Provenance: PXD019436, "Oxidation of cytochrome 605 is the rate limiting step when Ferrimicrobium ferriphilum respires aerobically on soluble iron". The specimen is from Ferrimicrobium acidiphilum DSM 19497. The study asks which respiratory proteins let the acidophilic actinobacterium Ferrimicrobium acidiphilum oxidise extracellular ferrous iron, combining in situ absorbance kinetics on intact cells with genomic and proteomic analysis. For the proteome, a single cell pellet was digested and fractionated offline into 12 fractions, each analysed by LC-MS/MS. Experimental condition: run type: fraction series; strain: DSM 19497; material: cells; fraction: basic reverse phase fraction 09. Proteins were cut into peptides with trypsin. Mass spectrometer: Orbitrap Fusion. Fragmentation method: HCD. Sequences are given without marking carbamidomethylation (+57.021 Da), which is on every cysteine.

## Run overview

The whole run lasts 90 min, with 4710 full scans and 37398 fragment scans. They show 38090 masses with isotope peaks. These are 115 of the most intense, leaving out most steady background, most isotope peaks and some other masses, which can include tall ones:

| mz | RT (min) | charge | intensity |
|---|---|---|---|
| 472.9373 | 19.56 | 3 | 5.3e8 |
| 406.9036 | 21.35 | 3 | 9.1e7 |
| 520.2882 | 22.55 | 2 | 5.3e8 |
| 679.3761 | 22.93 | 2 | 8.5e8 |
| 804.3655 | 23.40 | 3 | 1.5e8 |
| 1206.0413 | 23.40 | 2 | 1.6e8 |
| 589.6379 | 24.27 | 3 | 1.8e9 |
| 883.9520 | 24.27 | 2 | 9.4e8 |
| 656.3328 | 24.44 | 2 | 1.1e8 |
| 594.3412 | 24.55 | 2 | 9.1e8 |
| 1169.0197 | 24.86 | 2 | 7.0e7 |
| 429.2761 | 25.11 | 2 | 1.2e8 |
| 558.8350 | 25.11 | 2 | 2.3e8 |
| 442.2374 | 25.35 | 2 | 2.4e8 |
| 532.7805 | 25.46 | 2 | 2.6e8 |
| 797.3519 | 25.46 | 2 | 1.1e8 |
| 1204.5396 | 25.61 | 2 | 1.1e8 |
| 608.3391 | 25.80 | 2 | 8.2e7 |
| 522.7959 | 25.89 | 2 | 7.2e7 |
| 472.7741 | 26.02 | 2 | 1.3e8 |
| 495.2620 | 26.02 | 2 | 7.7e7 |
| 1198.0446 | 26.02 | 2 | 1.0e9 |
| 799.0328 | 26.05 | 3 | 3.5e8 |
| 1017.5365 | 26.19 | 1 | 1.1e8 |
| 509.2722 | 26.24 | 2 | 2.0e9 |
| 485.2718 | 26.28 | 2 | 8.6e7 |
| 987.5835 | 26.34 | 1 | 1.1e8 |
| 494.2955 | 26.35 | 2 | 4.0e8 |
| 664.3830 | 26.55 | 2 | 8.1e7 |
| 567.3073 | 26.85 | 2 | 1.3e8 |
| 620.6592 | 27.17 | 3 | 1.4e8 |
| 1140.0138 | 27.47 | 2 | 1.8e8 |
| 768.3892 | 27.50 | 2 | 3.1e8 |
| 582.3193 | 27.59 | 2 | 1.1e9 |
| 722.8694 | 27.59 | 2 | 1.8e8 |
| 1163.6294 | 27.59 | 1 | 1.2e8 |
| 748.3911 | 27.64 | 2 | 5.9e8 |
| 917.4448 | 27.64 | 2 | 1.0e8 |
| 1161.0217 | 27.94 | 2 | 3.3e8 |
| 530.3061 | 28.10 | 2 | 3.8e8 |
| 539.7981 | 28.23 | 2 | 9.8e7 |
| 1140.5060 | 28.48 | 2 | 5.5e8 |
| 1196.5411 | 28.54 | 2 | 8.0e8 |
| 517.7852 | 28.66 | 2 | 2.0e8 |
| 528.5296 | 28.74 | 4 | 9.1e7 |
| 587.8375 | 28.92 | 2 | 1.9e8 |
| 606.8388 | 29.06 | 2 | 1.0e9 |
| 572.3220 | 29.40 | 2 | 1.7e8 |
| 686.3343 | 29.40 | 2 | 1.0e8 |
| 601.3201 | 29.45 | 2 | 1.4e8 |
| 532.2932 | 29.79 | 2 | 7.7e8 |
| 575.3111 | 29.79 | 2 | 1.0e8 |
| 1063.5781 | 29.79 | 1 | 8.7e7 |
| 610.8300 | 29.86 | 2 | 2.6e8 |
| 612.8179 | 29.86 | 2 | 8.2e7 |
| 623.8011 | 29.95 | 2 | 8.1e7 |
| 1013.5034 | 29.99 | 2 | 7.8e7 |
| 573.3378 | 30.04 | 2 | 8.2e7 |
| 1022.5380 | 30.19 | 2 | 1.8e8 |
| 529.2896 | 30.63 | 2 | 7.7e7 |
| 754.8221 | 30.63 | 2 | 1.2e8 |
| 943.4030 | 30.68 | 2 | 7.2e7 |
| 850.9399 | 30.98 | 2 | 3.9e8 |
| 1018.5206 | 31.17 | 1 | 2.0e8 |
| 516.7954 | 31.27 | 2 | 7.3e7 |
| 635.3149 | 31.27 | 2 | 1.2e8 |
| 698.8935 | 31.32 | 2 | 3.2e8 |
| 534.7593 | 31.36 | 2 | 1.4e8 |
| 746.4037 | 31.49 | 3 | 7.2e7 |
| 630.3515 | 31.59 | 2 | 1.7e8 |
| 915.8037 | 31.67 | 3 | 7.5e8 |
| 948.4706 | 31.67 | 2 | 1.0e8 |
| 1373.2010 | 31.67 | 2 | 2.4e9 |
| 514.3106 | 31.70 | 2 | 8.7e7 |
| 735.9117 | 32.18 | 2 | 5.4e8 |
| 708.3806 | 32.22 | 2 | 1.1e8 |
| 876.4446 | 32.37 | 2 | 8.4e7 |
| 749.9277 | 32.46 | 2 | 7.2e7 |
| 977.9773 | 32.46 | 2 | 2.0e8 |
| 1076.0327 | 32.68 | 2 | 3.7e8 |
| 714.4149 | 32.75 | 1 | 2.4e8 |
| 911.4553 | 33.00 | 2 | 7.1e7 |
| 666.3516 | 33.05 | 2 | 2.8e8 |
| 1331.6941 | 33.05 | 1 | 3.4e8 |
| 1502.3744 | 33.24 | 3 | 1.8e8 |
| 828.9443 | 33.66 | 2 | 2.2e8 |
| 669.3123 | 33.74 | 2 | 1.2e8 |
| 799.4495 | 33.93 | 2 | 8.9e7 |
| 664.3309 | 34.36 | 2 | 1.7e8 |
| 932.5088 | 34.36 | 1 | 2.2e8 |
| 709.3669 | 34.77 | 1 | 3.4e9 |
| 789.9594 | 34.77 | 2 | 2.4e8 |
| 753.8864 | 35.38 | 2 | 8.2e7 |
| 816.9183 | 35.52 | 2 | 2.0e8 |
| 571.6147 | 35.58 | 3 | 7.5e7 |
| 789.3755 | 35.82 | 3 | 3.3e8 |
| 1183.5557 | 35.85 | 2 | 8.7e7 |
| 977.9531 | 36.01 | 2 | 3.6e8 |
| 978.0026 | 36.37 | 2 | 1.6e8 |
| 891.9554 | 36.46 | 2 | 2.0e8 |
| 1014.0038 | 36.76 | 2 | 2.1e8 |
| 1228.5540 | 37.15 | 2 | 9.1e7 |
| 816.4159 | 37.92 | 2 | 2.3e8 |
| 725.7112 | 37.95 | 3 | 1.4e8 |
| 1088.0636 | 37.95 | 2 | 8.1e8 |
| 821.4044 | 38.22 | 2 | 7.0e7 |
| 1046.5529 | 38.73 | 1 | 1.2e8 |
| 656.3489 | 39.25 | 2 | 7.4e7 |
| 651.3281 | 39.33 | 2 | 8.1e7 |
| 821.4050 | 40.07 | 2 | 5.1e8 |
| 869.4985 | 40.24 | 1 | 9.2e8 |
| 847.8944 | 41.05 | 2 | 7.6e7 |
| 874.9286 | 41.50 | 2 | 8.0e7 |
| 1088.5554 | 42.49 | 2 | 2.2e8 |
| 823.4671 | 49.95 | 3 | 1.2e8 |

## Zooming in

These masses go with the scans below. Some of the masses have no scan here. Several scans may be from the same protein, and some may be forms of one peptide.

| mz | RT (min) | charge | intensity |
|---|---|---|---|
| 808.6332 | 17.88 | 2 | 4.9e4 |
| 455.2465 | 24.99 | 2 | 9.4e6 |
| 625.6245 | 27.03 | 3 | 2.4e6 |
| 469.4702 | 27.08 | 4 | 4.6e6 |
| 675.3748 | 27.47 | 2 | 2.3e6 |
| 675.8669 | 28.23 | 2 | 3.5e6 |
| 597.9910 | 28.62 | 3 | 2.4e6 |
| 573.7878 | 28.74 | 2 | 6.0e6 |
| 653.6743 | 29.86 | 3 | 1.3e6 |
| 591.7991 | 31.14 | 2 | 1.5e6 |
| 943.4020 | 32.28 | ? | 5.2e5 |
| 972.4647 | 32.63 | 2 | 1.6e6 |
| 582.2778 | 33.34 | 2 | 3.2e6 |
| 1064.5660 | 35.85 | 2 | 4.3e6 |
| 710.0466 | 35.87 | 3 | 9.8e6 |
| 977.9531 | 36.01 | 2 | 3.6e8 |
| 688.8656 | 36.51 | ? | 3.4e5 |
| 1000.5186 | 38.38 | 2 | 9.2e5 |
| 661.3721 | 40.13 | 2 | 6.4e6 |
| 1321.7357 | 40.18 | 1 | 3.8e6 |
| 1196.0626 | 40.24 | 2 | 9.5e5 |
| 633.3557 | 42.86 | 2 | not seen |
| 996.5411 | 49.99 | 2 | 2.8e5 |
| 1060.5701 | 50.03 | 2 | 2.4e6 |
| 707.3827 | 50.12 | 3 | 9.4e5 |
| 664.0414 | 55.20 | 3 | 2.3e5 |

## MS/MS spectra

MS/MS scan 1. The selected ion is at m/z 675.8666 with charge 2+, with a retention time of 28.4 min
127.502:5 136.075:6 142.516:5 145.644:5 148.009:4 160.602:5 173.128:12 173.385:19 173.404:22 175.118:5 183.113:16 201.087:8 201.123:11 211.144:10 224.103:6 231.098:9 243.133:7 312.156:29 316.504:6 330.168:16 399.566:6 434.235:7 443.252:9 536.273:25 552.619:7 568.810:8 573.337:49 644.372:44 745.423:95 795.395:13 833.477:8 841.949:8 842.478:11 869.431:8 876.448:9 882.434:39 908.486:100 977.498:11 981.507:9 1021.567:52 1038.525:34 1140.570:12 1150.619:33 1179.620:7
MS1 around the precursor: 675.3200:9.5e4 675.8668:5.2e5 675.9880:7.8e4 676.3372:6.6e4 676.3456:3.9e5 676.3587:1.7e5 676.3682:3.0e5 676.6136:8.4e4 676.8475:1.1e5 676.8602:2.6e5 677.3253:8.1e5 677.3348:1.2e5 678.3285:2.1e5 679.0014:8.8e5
Ion assignments: 175.118 = y1+ +R, 573.337 = y5+, 644.372 = y6+ +A, 745.423 = y7+ +T, 908.486 = y8+ +Y, 1021.567 = y9+ +L, 1150.619 = y10+ +Q[Deamidated], 201.123 = b2+ +VT, 330.168 = b3+ +Q[Deamidated], 443.252 = b4+ +L, 183.113 = b2-H2O+, 312.156 = b3-H2O+, 173.128 = a2+, 231.098 = int TQ[Deamidated], 243.133 = int Q[Deamidated]L, 136.075 = imm(Y)
Best hit: VTQ[Deamidated]LYTAPTSIR, very strong, 99%
From: Acetate--CoA ligase (acsA2, A0A0D8FRT3)

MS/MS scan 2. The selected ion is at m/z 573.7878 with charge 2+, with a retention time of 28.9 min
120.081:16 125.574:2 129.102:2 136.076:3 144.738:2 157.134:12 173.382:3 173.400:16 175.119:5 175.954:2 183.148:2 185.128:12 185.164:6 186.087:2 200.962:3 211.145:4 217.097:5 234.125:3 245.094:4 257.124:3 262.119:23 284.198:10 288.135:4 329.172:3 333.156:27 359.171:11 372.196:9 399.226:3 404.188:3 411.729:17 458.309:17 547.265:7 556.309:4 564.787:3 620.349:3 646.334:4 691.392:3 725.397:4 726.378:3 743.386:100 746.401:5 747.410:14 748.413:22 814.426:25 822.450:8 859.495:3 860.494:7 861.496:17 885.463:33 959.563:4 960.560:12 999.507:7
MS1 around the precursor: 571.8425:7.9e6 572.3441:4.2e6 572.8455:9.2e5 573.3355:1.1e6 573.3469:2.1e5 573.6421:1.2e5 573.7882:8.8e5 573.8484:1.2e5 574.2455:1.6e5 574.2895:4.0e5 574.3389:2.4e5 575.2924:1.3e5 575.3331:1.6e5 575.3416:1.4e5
Ion assignments: 175.119 = y1+ +R, 547.265 = y4+ +GWE, 646.334 = y5+ +V, 743.386 = y6+ +P, 372.196 = y6++, 814.426 = y7+ +A, 885.463 = y8+ +A, 999.507 = y9+ +N, 262.119 = b2+ +FN, 333.156 = b3+ +A, 245.094 = b2-NH3+, 234.125 = a2+, 564.787 = precursor-H2O++, 186.087 = int NA, 257.124 = int NAA, 120.081 = imm(F)
Best hit: FNAAPVGWER, very strong, 99%
From: HhH-GPD superfamily base excision DNA repair protein (FEAC_01130, A0A0D8FY85)

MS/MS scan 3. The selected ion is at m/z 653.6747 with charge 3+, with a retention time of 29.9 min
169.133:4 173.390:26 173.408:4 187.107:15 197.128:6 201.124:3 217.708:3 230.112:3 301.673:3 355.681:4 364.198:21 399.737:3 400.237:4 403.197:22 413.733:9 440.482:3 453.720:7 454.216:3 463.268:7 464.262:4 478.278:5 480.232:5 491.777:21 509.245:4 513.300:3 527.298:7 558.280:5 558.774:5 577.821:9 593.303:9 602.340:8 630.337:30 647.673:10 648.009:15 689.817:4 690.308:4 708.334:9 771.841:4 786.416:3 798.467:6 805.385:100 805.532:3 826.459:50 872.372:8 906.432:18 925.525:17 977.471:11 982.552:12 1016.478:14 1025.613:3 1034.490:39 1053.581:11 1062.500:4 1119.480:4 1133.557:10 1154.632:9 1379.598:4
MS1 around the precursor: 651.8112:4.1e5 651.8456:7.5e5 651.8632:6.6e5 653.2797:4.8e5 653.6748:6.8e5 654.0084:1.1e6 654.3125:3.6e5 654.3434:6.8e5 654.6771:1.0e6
Ion assignments: 464.262 = y4+, 593.303 = y5+ +E, 708.334 = y6+ +D, 805.385 = y7+ +P, 403.197 = y7++, 906.432 = y8+ +T, 453.720 = y8++, 977.471 = y9+ +A, 1034.490 = y10+ +G, 1133.557 = y11+ +V, 630.337 = b5+, 364.198 = b6++ +P, 826.459 = b7+ +V, 413.733 = b7++, 925.525 = b8+ +V, 463.268 = b8++, 982.552 = b9+ +G, 491.777 = b9++, 1053.581 = b10+ +A, 527.298 = b10++, 1154.632 = b11+ +T, 577.821 = b11++, 480.232 = y9-H2O++, 1016.478 = y10-H2O+, 558.280 = y11-H2O++, 558.774 = y11-NH3++, 355.681 = b6-NH3++, 602.340 = a5+, 798.467 = a7+, 647.673 = precursor-H2O+++, 169.133 = int VP-CO, 197.128 = int VP, 230.112 = int GAT, 648.009 = precursor-H2O+++ 13C
Best hit: YRPNVPVVGATPDEFAAR, very strong, 99%
From: Pyruvate kinase (pyk, A0A0D8FYA1)

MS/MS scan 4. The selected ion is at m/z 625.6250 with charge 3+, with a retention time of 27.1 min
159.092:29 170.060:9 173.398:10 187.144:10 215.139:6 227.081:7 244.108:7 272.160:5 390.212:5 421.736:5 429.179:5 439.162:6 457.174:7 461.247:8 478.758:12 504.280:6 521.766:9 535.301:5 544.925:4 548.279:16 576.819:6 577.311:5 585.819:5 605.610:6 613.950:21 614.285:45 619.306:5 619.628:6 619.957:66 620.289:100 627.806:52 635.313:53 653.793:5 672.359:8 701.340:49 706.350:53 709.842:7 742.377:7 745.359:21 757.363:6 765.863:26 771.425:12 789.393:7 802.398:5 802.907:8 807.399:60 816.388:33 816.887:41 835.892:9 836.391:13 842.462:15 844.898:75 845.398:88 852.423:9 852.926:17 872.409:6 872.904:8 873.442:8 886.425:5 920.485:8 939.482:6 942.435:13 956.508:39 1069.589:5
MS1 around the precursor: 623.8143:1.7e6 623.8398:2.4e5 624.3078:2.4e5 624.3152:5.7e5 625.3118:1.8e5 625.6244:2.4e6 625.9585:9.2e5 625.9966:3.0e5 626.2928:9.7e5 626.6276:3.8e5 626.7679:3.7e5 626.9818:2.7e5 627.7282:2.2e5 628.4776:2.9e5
Ion assignments: 504.280 = y4+, 886.425 = y7+ +HNM, 521.766 = y8++ +R, 627.806 = y10++ +PD, 701.340 = y11++ +F, 765.863 = y12++ +E, 816.388 = y13++ +T, 844.898 = y14++ +G, 244.108 = b2+ +WG, 835.892 = y14-H2O++, 836.391 = y14-NH3++, 619.628 = precursor-H2O+++, 619.957 = precursor-NH3+++, 620.289 = int PDRHN, 159.092 = imm(W), 816.887 = y13++ 13C, 845.398 = y14++ 13C
Best hit: WGTEFPDRHNMESLR, very strong, 99%
From: Acetate--CoA ligase (acsA2, A0A0D8FRT3)
Likely interfering peptide: TIKVDDVANLTASSASQR (3+), giving 215.139 = b2+, 390.212 = y3+, 461.247 = y4+, 548.279 = y5+, 635.313 = y6+, 672.359 = b6+, 706.350 = y7+, 771.425 = b7+, 807.399 = y8+, 842.462 = b8+, 920.485 = y9+, 956.508 = b9+, 1069.589 = b10+

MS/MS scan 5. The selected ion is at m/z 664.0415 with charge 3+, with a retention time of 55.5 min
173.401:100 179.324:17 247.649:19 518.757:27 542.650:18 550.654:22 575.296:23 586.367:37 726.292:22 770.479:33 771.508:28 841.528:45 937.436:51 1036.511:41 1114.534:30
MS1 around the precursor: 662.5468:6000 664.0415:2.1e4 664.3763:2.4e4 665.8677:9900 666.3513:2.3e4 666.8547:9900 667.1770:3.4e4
Ion assignments: 586.367 = y5+, 770.479 = y7+ +AL, 841.528 = y8+ +A, 937.436 = b9+, 1036.511 = b10+ +V, 518.757 = b10++, 575.296 = b11++ +L
Best hit: DDQHGTAIVVLAALLNALR, strong, 90%
From: NAD-dependent malic enzyme (FEAC_08740, A0A0D8FVY8)

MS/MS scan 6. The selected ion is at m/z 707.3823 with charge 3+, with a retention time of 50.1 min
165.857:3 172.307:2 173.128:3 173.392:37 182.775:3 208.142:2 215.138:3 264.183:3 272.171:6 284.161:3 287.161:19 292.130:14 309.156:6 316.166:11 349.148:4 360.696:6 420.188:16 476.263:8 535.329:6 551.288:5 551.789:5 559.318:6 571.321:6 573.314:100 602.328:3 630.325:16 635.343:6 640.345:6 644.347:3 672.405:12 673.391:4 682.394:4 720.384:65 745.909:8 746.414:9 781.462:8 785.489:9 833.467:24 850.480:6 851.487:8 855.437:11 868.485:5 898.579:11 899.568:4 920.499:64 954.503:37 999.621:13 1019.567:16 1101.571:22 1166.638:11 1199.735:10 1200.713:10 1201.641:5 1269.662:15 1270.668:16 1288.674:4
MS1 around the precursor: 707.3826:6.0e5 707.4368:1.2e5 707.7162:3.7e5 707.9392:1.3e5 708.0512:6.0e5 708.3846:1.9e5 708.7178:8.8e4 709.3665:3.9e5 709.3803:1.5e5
Ion assignments: 272.171 = y2+ +PR, 476.263 = y4+ +GF, 573.314 = y5+ +P, 287.161 = y5++, 720.384 = y6+ +F, 360.696 = y6++, 833.467 = y7+ +L, 920.499 = y8+ +S, 1019.567 = y9+ +V, 1166.638 = y10+ +F, 745.909 = y14++, 292.130 = b3+ +AGY, 420.188 = b4+ +Q, 630.325 = b6+ +PL, 855.437 = b9+ +PAG, 954.503 = b10+ +V, 1101.571 = b11+ +F, 1269.662 = b13-H2O+, 602.328 = a6+, 349.148 = int GYQ, 571.321 = int PAGVFV, 746.414 = y14++ 13C, 1270.668 = b13-H2O+ 13C
Best hit: AGYQPLPAGVFVSLFPGFPR, very strong, 99%
From: (S)-3-amino-2-methylpropionate transaminase (davT1, A0A0D8FYL7)
Likely interfering peptide: LTSLTLLLEALAR (2+), giving 215.138 = b2+, 559.318 = y5+, 672.405 = y6+, 785.489 = y7+, 999.621 = y9+, 1199.735 = y11+

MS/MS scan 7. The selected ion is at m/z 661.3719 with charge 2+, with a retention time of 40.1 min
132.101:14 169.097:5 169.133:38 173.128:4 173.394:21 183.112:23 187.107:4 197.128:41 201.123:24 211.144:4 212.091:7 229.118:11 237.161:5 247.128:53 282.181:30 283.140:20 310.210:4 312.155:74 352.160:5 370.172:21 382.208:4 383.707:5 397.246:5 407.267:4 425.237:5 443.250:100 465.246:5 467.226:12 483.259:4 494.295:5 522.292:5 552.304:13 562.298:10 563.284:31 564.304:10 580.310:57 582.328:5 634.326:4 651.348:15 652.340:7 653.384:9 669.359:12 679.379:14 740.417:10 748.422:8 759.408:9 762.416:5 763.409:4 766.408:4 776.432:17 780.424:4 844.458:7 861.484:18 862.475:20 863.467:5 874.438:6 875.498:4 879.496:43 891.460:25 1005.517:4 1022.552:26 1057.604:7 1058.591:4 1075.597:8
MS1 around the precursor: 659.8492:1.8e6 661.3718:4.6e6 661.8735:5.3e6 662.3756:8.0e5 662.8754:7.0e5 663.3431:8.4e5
Ion assignments: 132.101 = y1+ +L, 247.128 = y2+ +D, 443.250 = y4+ +PV, 653.384 = y6+ +PL, 740.417 = y7+ +S, 1022.552 = y10+ +PAN, 201.123 = b2+ +VT, 397.246 = b4+ +VP, 582.328 = b6+ +AN, 669.359 = b7+ +S, 766.408 = b8+ +P, 879.496 = b9+ +L, 1075.597 = b11+ +PV, 229.118 = y2-H2O+, 425.237 = y4-H2O+, 1005.517 = y10-NH3+, 183.112 = b2-H2O+, 282.181 = b3-H2O+, 564.304 = b6-H2O+, 651.348 = b7-H2O+, 652.340 = b7-NH3+, 861.484 = b9-H2O+, 862.475 = b9-NH3+, 1057.604 = b11-H2O+, 1058.591 = b11-NH3+, 173.128 = a2+, 169.097 = int PA, 169.133 = int VP-CO, 197.128 = int VP, 211.144 = int PL, 283.140 = int PAN, 310.210 = int LPV, 312.155 = int PVD, 370.172 = int PANS, 382.208 = int VPAN, 407.267 = int PLPV, 467.226 = int PANSP, 522.292 = int PLPVD, 580.310 = int PANSPL
Best hit: VTVPANSPLPVDL, very strong, 99%
From: IgGFc-binding protein N-terminal domain-containing protein (FEAC_00790, A0A0D8FYY6)

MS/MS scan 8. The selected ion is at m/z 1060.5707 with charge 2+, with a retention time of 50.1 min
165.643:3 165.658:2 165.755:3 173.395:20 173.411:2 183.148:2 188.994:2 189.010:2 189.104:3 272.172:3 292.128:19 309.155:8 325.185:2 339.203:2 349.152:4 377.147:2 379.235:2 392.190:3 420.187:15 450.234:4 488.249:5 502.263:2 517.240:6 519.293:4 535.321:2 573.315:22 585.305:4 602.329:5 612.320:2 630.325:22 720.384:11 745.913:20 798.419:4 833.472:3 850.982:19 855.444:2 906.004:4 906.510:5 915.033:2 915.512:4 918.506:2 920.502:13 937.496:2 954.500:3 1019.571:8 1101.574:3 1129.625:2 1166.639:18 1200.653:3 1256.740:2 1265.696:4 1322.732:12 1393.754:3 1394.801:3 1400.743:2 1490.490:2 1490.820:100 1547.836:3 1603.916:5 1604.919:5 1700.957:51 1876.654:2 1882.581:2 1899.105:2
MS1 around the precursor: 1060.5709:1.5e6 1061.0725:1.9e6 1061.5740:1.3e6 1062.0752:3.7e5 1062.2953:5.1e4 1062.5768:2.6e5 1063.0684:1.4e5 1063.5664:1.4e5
Same neutral mass as scan 6, in a different charge state and at about the same time. The peaks in common include that scan's y2+, y5+, y6+, y7+, y8+, y9+, y10+ and y14++.
Ion assignments: 272.172 = y2+ +PR, 573.315 = y5+ +PGF, 720.384 = y6+ +F, 833.472 = y7+ +L, 920.502 = y8+ +S, 1019.571 = y9+ +V, 1166.639 = y10+ +F, 1265.696 = y11+ +V, 1322.732 = y12+ +G, 1393.754 = y13+ +A, 1490.820 = y14+ +P, 745.913 = y14++, 1603.916 = y15+ +L, 1700.957 = y16+ +P, 850.982 = y16++, 292.128 = b3+ +AGY, 420.187 = b4+ +Q, 517.240 = b5+ +P, 630.325 = b6+ +L, 798.419 = b8+ +PA, 855.444 = b9+ +G, 954.500 = b10+ +V, 1101.574 = b11+ +F, 1200.653 = b12+ +V, 1400.743 = b14+ +SL, 1547.836 = b15+ +F, 906.004 = y17-H2O++, 906.510 = y17-NH3++, 612.320 = b6-H2O+, 937.496 = b10-NH3+, 602.329 = a6+, 325.185 = int PAGV, 339.203 = int QPL, 349.152 = int GYQ, 379.235 = int PLPA, 1604.919 = y15+ 13C
Best hit: AGYQPLPAGVFVSLFPGFPR, very strong, 99%
From: (S)-3-amino-2-methylpropionate transaminase (davT1, A0A0D8FYL7)

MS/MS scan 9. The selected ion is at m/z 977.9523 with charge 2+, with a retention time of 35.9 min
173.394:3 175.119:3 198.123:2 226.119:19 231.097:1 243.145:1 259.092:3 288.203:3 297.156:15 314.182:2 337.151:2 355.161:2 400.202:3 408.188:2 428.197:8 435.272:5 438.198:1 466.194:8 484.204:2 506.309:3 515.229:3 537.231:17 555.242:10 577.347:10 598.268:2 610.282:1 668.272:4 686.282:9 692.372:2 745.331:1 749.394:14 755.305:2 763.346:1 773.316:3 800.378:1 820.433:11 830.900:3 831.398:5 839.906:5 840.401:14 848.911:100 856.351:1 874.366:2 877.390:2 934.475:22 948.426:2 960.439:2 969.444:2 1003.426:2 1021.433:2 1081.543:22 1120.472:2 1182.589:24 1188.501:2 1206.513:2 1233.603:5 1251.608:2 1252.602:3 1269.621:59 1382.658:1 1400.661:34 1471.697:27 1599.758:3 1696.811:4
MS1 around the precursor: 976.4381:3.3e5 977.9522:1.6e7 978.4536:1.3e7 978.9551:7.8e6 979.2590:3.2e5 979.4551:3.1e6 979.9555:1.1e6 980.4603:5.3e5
Ion assignments: none
Best hit: no confident match

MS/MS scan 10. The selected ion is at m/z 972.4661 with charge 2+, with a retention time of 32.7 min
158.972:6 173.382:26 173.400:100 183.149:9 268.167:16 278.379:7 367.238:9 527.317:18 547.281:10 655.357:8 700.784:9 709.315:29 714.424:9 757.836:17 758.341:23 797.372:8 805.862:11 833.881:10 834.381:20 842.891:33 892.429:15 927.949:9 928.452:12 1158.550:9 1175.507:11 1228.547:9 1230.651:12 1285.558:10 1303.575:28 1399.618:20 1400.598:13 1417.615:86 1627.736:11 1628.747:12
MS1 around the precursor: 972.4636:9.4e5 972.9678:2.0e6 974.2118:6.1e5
Ion assignments: 527.317 = y6+, 797.372 = b7+, 1175.507 = b11+, 1303.575 = b13+ +GA, 1417.615 = b14+ +N, 709.315 = b14++, 757.836 = b15++ +P, 1627.736 = b16+ +I, 842.891 = b17++ +G, 892.429 = b18++ +V, 927.949 = b19++ +A, 1285.558 = b13-H2O+, 1399.618 = b14-H2O+, 1400.598 = b14-NH3+, 700.784 = b14-NH3++, 805.862 = b16-NH3++, 833.881 = b17-H2O++, 834.381 = b17-NH3++, 268.167 = int PIG, 758.341 = b15++ 13C, 928.452 = b19++ 13C, 1628.747 = b16+ 13C
Best hit: EWTVGSHGGTYGANPIGVAA, strong, 90%
From: (S)-3-amino-2-methylpropionate transaminase (davT1, A0A0D8FYL7)

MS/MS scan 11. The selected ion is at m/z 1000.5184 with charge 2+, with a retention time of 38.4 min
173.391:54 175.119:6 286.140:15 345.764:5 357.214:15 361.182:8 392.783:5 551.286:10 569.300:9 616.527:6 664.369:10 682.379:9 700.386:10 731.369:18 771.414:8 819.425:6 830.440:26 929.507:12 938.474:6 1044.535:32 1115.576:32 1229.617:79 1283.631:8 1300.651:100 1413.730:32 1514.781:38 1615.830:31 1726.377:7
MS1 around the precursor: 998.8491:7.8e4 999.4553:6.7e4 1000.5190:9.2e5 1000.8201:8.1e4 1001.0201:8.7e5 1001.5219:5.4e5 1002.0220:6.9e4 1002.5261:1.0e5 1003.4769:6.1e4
Ion assignments: 175.119 = y1+ +R, 361.182 = y3+ +AD, 731.369 = y6+ +QEI, 830.440 = y7+ +V, 929.507 = y8+ +V, 1044.535 = y9+ +D, 1115.576 = y10+ +A, 1229.617 = y11+ +N, 1300.651 = y12+ +A, 1413.730 = y13+ +L, 1514.781 = y14+ +T, 1615.830 = y15+ +T, 286.140 = b3+ +LGD, 700.386 = b7+, 771.414 = b8+ +A, 1283.631 = y12-NH3+, 569.300 = b6-H2O+, 682.379 = b7-H2O+
Best hit: LGDVTTLANADVVQEIADR, very strong, 99%
From: Acetate--CoA ligase (acsA2, A0A0D8FRT3)

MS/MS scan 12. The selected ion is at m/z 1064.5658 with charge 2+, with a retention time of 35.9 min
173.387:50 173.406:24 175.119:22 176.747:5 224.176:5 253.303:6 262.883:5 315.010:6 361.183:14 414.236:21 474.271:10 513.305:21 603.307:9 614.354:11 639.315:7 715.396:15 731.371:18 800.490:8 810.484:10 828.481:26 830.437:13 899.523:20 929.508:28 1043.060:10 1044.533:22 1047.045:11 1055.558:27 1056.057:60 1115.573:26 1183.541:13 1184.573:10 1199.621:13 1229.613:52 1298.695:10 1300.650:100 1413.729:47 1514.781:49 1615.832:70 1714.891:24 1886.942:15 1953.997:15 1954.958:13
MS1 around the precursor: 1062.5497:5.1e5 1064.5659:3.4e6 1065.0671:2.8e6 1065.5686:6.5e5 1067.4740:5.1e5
Compared with scan 11, this peptide measures about 128.09 Da heavier. Recurring here: that scan's y8+, y9+, y10+, y11+, y12+, y13+, y14+ and y15+. Shifted by that mass: scan 11's b3+ to 414.236 (b4+ here), b7+ to 828.481 (b8+ here), b8+ to 899.523 (b9+ here).
Ion assignments: 175.119 = y1+ +R, 361.183 = y3+ +AD, 474.271 = y4+ +I, 603.307 = y5+ +E, 731.371 = y6+ +Q, 830.437 = y7+ +V, 929.508 = y8+ +V, 1044.533 = y9+ +D, 1115.573 = y10+ +A, 1229.613 = y11+ +N, 1300.650 = y12+ +A, 1413.729 = y13+ +L, 1514.781 = y14+ +T, 1615.832 = y15+ +T, 1714.891 = y16+ +V, 1886.942 = y18+ +GD, 414.236 = b4+, 513.305 = b5+ +V, 614.354 = b6+ +T, 715.396 = b7+ +T, 828.481 = b8+ +L, 899.523 = b9+ +A, 1199.621 = b12+ +NAD, 1298.695 = b13+ +V, 1953.997 = b19+, 224.176 = b2-H2O+, 810.484 = b8-H2O+, 800.490 = a8+, 1055.558 = precursor-H2O++, 1056.057 = precursor-NH3++
Best hit: KLGDVTTLANADVVQEIADR, very strong, 99%
From: Acetate--CoA ligase (acsA2, A0A0D8FRT3)

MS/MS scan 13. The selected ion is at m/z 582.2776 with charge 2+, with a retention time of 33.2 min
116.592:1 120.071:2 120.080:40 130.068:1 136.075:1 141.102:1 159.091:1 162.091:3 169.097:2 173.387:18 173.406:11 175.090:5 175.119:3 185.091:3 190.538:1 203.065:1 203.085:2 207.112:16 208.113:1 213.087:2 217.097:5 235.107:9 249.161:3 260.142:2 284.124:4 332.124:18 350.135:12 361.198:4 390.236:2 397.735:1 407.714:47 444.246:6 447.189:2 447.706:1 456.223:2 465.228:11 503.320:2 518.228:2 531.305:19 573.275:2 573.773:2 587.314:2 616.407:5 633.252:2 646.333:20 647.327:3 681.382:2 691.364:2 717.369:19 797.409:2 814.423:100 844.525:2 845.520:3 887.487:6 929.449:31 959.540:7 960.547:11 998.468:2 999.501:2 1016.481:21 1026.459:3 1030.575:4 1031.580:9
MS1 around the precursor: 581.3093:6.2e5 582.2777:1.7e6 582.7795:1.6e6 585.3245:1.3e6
Ion assignments: 175.119 = y1+ +R, 361.198 = y2+ +W, 531.305 = y4+ +GL, 646.333 = y5+ +N[Deamidated], 717.369 = y6+ +A, 814.423 = y7+ +P, 407.714 = y7++, 929.449 = y8+ +D, 465.228 = y8++, 1016.481 = y9+ +S, 235.107 = b2+ +FS, 350.135 = b3+ +D, 447.189 = b4+ +P, 518.228 = b5+ +A, 633.252 = b6+ +N[Deamidated], 456.223 = y8-H2O++, 998.468 = y9-H2O+, 217.097 = b2-H2O+, 332.124 = b3-H2O+, 207.112 = a2+, 573.275 = precursor-H2O++, 141.102 = int PA-CO, 169.097 = int PA, 185.091 = int DP-CO, 203.065 = int SD, 213.087 = int DP, 284.124 = int DPA, 120.080 = imm(F), 159.091 = imm(W), 573.773 = precursor-H2O++ 13C
Best hit: FSDPAN[Deamidated]GLWR, very strong, 99%
From: Acetate--CoA ligase (acsA2, A0A0D8FRT3)

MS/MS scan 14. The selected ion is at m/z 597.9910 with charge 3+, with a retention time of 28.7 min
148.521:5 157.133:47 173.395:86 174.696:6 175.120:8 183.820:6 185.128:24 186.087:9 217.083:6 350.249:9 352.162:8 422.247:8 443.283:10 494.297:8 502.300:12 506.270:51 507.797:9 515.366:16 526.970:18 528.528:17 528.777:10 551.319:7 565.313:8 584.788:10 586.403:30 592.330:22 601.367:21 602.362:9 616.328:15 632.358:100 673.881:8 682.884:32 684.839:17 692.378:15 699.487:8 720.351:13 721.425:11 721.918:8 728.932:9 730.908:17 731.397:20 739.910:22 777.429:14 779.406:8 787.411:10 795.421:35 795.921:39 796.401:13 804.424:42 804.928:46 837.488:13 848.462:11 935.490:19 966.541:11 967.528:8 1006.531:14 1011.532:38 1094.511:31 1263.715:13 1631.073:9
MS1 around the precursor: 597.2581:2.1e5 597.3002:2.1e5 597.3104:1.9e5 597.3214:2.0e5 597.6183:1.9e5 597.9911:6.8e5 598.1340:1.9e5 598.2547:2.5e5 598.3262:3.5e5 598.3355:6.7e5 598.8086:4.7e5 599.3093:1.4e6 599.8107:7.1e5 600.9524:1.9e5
Ion assignments: 175.120 = y1+ +R, 502.300 = y4+ +VVE, 601.367 = y5+ +V, 837.488 = y7+ +HV, 966.541 = y8+ +E, 1263.715 = y11+ +PSI, 632.358 = y11++, 682.884 = y12++ +T, 739.910 = y13++ +N, 804.424 = y14++ +E, 185.128 = b2+ +AL, 673.881 = y12-H2O++, 730.908 = y13-H2O++, 731.397 = y13-NH3++, 795.421 = y14-H2O++, 795.921 = y14-NH3++, 157.133 = a2+, 804.928 = y14++ 13C
Best hit: ALENTPSIEHVVVVER, very strong, 99%
From: Acetate--CoA ligase (acsA2, A0A0D8FRT3)

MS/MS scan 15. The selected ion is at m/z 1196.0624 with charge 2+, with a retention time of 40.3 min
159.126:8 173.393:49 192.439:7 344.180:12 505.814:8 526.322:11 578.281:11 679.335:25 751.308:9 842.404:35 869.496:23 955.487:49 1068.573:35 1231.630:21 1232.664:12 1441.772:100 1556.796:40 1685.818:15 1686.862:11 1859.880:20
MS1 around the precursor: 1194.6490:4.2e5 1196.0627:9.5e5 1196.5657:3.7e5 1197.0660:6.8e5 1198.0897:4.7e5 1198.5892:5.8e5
Ion assignments: 578.281 = y6+, 679.335 = y7+ +T, 842.404 = y8+ +Y, 955.487 = y9+ +L, 1068.573 = y10+ +I, 1231.630 = y11+ +Y, 1441.772 = y13+ +PL, 1556.796 = y14+ +D, 1685.818 = y15+ +E, 1859.880 = y17+ +SS
Best hit: EATETSSEDPLYILYTSGTTGR, strong, 90%
From: Acetate--CoA ligase (acsA2, A0A0D8FRT3)

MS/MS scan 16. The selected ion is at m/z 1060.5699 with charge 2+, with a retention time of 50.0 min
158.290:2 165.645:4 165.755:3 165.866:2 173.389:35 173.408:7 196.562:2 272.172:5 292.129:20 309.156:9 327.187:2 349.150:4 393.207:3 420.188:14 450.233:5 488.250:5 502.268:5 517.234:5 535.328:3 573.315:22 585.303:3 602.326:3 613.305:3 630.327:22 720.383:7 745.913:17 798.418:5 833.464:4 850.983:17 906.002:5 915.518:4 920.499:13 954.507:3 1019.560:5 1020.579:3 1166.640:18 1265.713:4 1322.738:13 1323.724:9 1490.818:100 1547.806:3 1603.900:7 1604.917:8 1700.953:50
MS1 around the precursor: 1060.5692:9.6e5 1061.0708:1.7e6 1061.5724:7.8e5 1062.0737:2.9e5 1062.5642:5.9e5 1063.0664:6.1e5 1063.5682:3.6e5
Same neutral mass as scan 6, in a different charge state and at about the same time. Recurring here: that scan's y2+, y5+, y6+, y7+, y8+, y9+, y10+ and y14++.
Ion assignments: 272.172 = y2+ +PR, 573.315 = y5+ +PGF, 720.383 = y6+ +F, 833.464 = y7+ +L, 920.499 = y8+ +S, 1019.560 = y9+ +V, 1166.640 = y10+ +F, 1265.713 = y11+ +V, 1322.738 = y12+ +G, 1490.818 = y14+ +PA, 745.913 = y14++, 1603.900 = y15+ +L, 1700.953 = y16+ +P, 850.983 = y16++, 292.129 = b3+ +AGY, 420.188 = b4+ +Q, 517.234 = b5+ +P, 630.327 = b6+ +L, 798.418 = b8+ +PA, 954.507 = b10+ +GV, 906.002 = y17-H2O++, 613.305 = b6-NH3+, 602.326 = a6+, 349.150 = int GYQ, 502.268 = int YQPL, 535.328 = int PLPAGV, 1604.917 = y15+ 13C
Best hit: AGYQPLPAGVFVSLFPGFPR, very strong, 99%
From: (S)-3-amino-2-methylpropionate transaminase (davT1, A0A0D8FYL7)

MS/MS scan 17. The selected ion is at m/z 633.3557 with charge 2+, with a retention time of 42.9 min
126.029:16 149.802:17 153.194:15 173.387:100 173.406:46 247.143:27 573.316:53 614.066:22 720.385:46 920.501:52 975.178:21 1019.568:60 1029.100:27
Compared with scan 6, this peptide measures about 854.43 Da lighter. The peaks in common include scan 6's y5+, y6+, y8+ and y9+. Moved by the same mass: scan 6's b11+ to 247.143 (b2+ here).
Ion assignments: 573.316 = y5+, 720.385 = y6+ +F, 920.501 = y8+ +SL, 1019.568 = y9+ +V, 247.143 = b2+ +VF
Best hit: VFVSLFPGFPR, strong, 90%
From: (S)-3-amino-2-methylpropionate transaminase (davT1, A0A0D8FYL7)

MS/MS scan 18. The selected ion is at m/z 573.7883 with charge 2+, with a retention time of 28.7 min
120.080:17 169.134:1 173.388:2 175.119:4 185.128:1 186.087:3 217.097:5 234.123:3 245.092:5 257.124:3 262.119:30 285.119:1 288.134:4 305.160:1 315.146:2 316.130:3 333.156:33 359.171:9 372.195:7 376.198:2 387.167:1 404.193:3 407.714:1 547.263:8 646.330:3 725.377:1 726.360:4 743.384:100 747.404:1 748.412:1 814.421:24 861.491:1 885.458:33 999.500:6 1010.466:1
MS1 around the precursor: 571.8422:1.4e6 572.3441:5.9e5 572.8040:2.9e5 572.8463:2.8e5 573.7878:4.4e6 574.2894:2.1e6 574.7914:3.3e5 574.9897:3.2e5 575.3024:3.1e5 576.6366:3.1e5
Same precursor as scan 2 and at about the same time. Shared peaks include scan 2's y1+, y4+, y5+, y6+, y6++, y7+, y8+ and y9+.
Ion assignments: 175.119 = y1+ +R, 547.263 = y4+ +GWE, 646.330 = y5+ +V, 743.384 = y6+ +P, 372.195 = y6++, 814.421 = y7+ +A, 407.714 = y7++, 885.458 = y8+ +A, 999.500 = y9+ +N, 262.119 = b2+ +FN, 333.156 = b3+ +A, 404.193 = b4+ +A, 725.377 = y6-H2O+, 726.360 = y6-NH3+, 245.092 = b2-NH3+, 315.146 = b3-H2O+, 316.130 = b3-NH3+, 387.167 = b4-NH3+, 234.123 = a2+, 305.160 = a3+, 376.198 = a4+, 186.087 = int NA, 257.124 = int NAA, 120.080 = imm(F)
Best hit: FNAAPVGWER, very strong, 99%
From: HhH-GPD superfamily base excision DNA repair protein (FEAC_01130, A0A0D8FY85)

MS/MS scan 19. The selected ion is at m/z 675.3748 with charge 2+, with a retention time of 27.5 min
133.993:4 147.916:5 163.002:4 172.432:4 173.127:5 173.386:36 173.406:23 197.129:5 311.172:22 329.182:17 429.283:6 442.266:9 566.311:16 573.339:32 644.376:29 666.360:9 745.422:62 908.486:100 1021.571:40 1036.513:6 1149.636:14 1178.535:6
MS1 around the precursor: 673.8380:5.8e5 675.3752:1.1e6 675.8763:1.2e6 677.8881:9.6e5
Compared with scan 1, this peptide measures about 0.98 Da lighter. Recurring here: scan 1's y5+, y6+, y7+, y8+ and y9+. Moved by the same mass: that scan's b3+ to 329.182, b4+ to 442.266, y10+ to 1149.636.
Ion assignments: 573.339 = y5+, 644.376 = y6+ +A, 745.422 = y7+ +T, 908.486 = y8+ +Y, 1021.571 = y9+ +L, 1149.636 = y10+ +Q, 329.182 = b3+ +VTQ, 442.266 = b4+ +L, 566.311 = y10-H2O++, 311.172 = b3-H2O+, 173.127 = a2+, 666.360 = precursor-H2O++
Best hit: VTQLYTAPTSIR, very strong, 99%
From: Acetate--CoA ligase (acsA2, A0A0D8FRT3)

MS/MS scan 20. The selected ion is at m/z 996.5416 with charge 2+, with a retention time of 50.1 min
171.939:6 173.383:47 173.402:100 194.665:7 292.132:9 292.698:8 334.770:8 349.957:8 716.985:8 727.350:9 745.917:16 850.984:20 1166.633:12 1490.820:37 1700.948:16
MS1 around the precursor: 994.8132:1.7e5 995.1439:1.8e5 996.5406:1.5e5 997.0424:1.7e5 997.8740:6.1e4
Against scan 6, this peptide measures about 128.06 Da lighter. Shared peaks include scan 6's y10+ and y14++. Moved by the same mass: scan 6's b4+ to 292.132 (b2+ here).
Ion assignments: 1166.633 = y10+, 1490.820 = y14+, 745.917 = y14++, 1700.948 = y16+ +PL, 850.984 = y16++, 292.132 = b2+ +YQ
Best hit: YQPLPAGVFVSLFPGFPR, weak, 60%; alternatively anything else, weak, 40%
From: (S)-3-amino-2-methylpropionate transaminase (davT1, A0A0D8FYL7), if the peptide is right

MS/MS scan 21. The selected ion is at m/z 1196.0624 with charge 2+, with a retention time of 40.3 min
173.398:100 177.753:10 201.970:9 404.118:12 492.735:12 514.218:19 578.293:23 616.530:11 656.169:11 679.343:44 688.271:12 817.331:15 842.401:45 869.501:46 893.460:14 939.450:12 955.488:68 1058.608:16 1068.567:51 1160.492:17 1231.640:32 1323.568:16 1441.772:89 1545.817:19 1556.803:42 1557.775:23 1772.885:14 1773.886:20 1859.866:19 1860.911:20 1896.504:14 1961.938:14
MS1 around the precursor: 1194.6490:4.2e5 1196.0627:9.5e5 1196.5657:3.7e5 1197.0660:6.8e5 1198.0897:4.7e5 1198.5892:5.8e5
The same precursor as scan 15 and at about the same time. The peaks in common include that scan's y6+, y7+, y8+, y9+, y10+, y11+, y13+ and y14+.
Ion assignments: 578.293 = y6+, 679.343 = y7+ +T, 842.401 = y8+ +Y, 955.488 = y9+ +L, 1068.567 = y10+ +I, 1231.640 = y11+ +Y, 1441.772 = y13+ +PL, 1556.803 = y14+ +D, 1772.885 = y16+ +SE, 1160.492 = b11+, 1323.568 = b12+ +Y, 514.218 = b5-H2O+, 688.271 = b7-H2O+, 817.331 = b8-H2O+, 1773.886 = y16+ 13C
Best hit: EATETSSEDPLYILYTSGTTGR, strong, 90%
From: Acetate--CoA ligase (acsA2, A0A0D8FRT3)

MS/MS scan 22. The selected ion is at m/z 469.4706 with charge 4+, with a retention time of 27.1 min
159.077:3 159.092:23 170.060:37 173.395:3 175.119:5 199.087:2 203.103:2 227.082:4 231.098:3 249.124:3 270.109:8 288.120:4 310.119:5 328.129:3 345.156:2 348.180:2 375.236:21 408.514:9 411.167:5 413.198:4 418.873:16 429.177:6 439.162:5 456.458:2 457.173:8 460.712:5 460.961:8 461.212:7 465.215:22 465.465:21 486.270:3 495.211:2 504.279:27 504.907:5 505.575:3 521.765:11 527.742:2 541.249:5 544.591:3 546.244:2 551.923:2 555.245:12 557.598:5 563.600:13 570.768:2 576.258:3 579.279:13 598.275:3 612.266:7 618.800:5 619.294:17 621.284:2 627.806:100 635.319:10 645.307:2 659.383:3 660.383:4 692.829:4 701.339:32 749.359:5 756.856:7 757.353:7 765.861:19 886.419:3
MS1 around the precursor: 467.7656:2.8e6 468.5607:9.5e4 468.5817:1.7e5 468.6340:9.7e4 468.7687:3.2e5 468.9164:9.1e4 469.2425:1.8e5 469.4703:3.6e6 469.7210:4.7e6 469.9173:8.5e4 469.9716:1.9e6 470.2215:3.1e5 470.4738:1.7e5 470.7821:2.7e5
The same neutral mass as scan 4, in a different charge state and at about the same time. Recurring here: that scan's y4+, y7+, y8++, y10++, y11++ and y12++.
Ion assignments: 175.119 = y1+ +R, 375.236 = y3+ +SL, 504.279 = y4+ +E, 635.319 = y5+ +M, 749.359 = y6+ +N, 886.419 = y7+ +H, 521.765 = y8++ +R, 348.180 = y8+++, 579.279 = y9++ +D, 627.806 = y10++ +P, 418.873 = y10+++, 701.339 = y11++ +F, 765.861 = y12++ +E, 544.591 = y13+++ +T, 563.600 = y14+++ +G, 345.156 = b3+ +WGT, 486.270 = y4-H2O+, 570.768 = y9-NH3++, 618.800 = y10-H2O++, 619.294 = y10-NH3++, 692.829 = y11-NH3++, 756.856 = y12-H2O++, 757.353 = y12-NH3++, 555.245 = b9-NH3++, 612.266 = b10-NH3++, 465.215 = precursor-NH3++++, 159.077 = int GT, 203.103 = int TE-CO, 231.098 = int TE, 270.109 = int GTE-H2O, 288.120 = int GTE, 159.092 = imm(W), 465.465 = precursor-NH3++++ 13C
Best hit: WGTEFPDRHNMESLR, very strong, 99%
From: Acetate--CoA ligase (acsA2, A0A0D8FRT3)

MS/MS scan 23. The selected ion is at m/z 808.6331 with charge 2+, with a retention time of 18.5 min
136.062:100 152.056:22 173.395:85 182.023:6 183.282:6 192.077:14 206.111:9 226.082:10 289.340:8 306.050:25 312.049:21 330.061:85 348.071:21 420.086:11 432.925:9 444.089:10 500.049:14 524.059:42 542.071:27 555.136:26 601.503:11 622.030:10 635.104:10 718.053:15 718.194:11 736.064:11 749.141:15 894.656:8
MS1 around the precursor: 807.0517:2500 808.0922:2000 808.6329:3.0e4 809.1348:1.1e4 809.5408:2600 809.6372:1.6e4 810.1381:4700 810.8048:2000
Ion assignments: none
Best hit: no reliable match

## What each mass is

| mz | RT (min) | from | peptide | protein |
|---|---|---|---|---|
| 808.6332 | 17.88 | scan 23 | not assigned | - |
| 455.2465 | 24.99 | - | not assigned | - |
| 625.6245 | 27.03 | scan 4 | WGTEFPDRHNMESLR | acsA2 |
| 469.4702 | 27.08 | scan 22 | WGTEFPDRHNMESLR | acsA2 |
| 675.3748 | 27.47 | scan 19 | VTQLYTAPTSIR | acsA2 |
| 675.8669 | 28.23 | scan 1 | VTQ[Deamidated]LYTAPTSIR | acsA2 |
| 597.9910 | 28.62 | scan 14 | ALENTPSIEHVVVVER | acsA2 |
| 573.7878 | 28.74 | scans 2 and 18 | FNAAPVGWER | HhH-GPD superfamily base excision DNA repair protein (A0A0D8FY85) |
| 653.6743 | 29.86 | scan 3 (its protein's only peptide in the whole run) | YRPNVPVVGATPDEFAAR | pyk (rests on one peptide) |
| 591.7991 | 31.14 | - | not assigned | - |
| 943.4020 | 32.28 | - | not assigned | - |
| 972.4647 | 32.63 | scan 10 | EWTVGSHGGTYGANPIGVAA | davT1 |
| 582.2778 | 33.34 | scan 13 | FSDPAN[Deamidated]GLWR | acsA2 |
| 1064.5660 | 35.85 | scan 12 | KLGDVTTLANADVVQEIADR | acsA2 |
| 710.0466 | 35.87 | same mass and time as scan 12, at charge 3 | KLGDVTTLANADVVQEIADR | acsA2 |
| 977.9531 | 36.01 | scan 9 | not assigned | - |
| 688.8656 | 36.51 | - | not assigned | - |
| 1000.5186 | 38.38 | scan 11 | LGDVTTLANADVVQEIADR | acsA2 |
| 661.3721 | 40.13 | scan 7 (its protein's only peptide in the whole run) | VTVPANSPLPVDL | IgGFc-binding protein N-terminal domain-containing protein (A0A0D8FYY6) (rests on one peptide) |
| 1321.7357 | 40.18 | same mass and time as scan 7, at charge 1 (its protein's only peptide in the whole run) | VTVPANSPLPVDL | IgGFc-binding protein N-terminal domain-containing protein (A0A0D8FYY6) (rests on one peptide) |
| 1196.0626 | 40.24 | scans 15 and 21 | EATETSSEDPLYILYTSGTTGR | acsA2 |
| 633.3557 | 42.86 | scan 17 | VFVSLFPGFPR | davT1 |
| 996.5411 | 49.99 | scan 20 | YQPLPAGVFVSLFPGFPR (uncertain) | davT1, if the peptide is right |
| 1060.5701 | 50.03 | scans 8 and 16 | AGYQPLPAGVFVSLFPGFPR | davT1 |
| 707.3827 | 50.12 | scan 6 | AGYQPLPAGVFVSLFPGFPR | davT1 |
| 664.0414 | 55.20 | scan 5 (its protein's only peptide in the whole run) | DDQHGTAIVVLAALLNALR | NAD-dependent malic enzyme (A0A0D8FVY8) (rests on one peptide) |

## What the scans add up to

- Scans 1, 4, 11, 12, 13, 14, 15, 19, 21 and 22: 7 peptides of Acetate--CoA ligase (acsA2, A0A0D8FRT3). These scans cover residues 208-223, 250-271, 352-363, 368-382, 493-502 and 630-649 of its 659 residues.
- Scans 6, 8, 10, 16 and 17: 3 peptides of (S)-3-amino-2-methylpropionate transaminase (davT1, A0A0D8FYL7). These scans cover residues 145-164 and 281-300 of its 418 residues. Scan 20 may belong here too.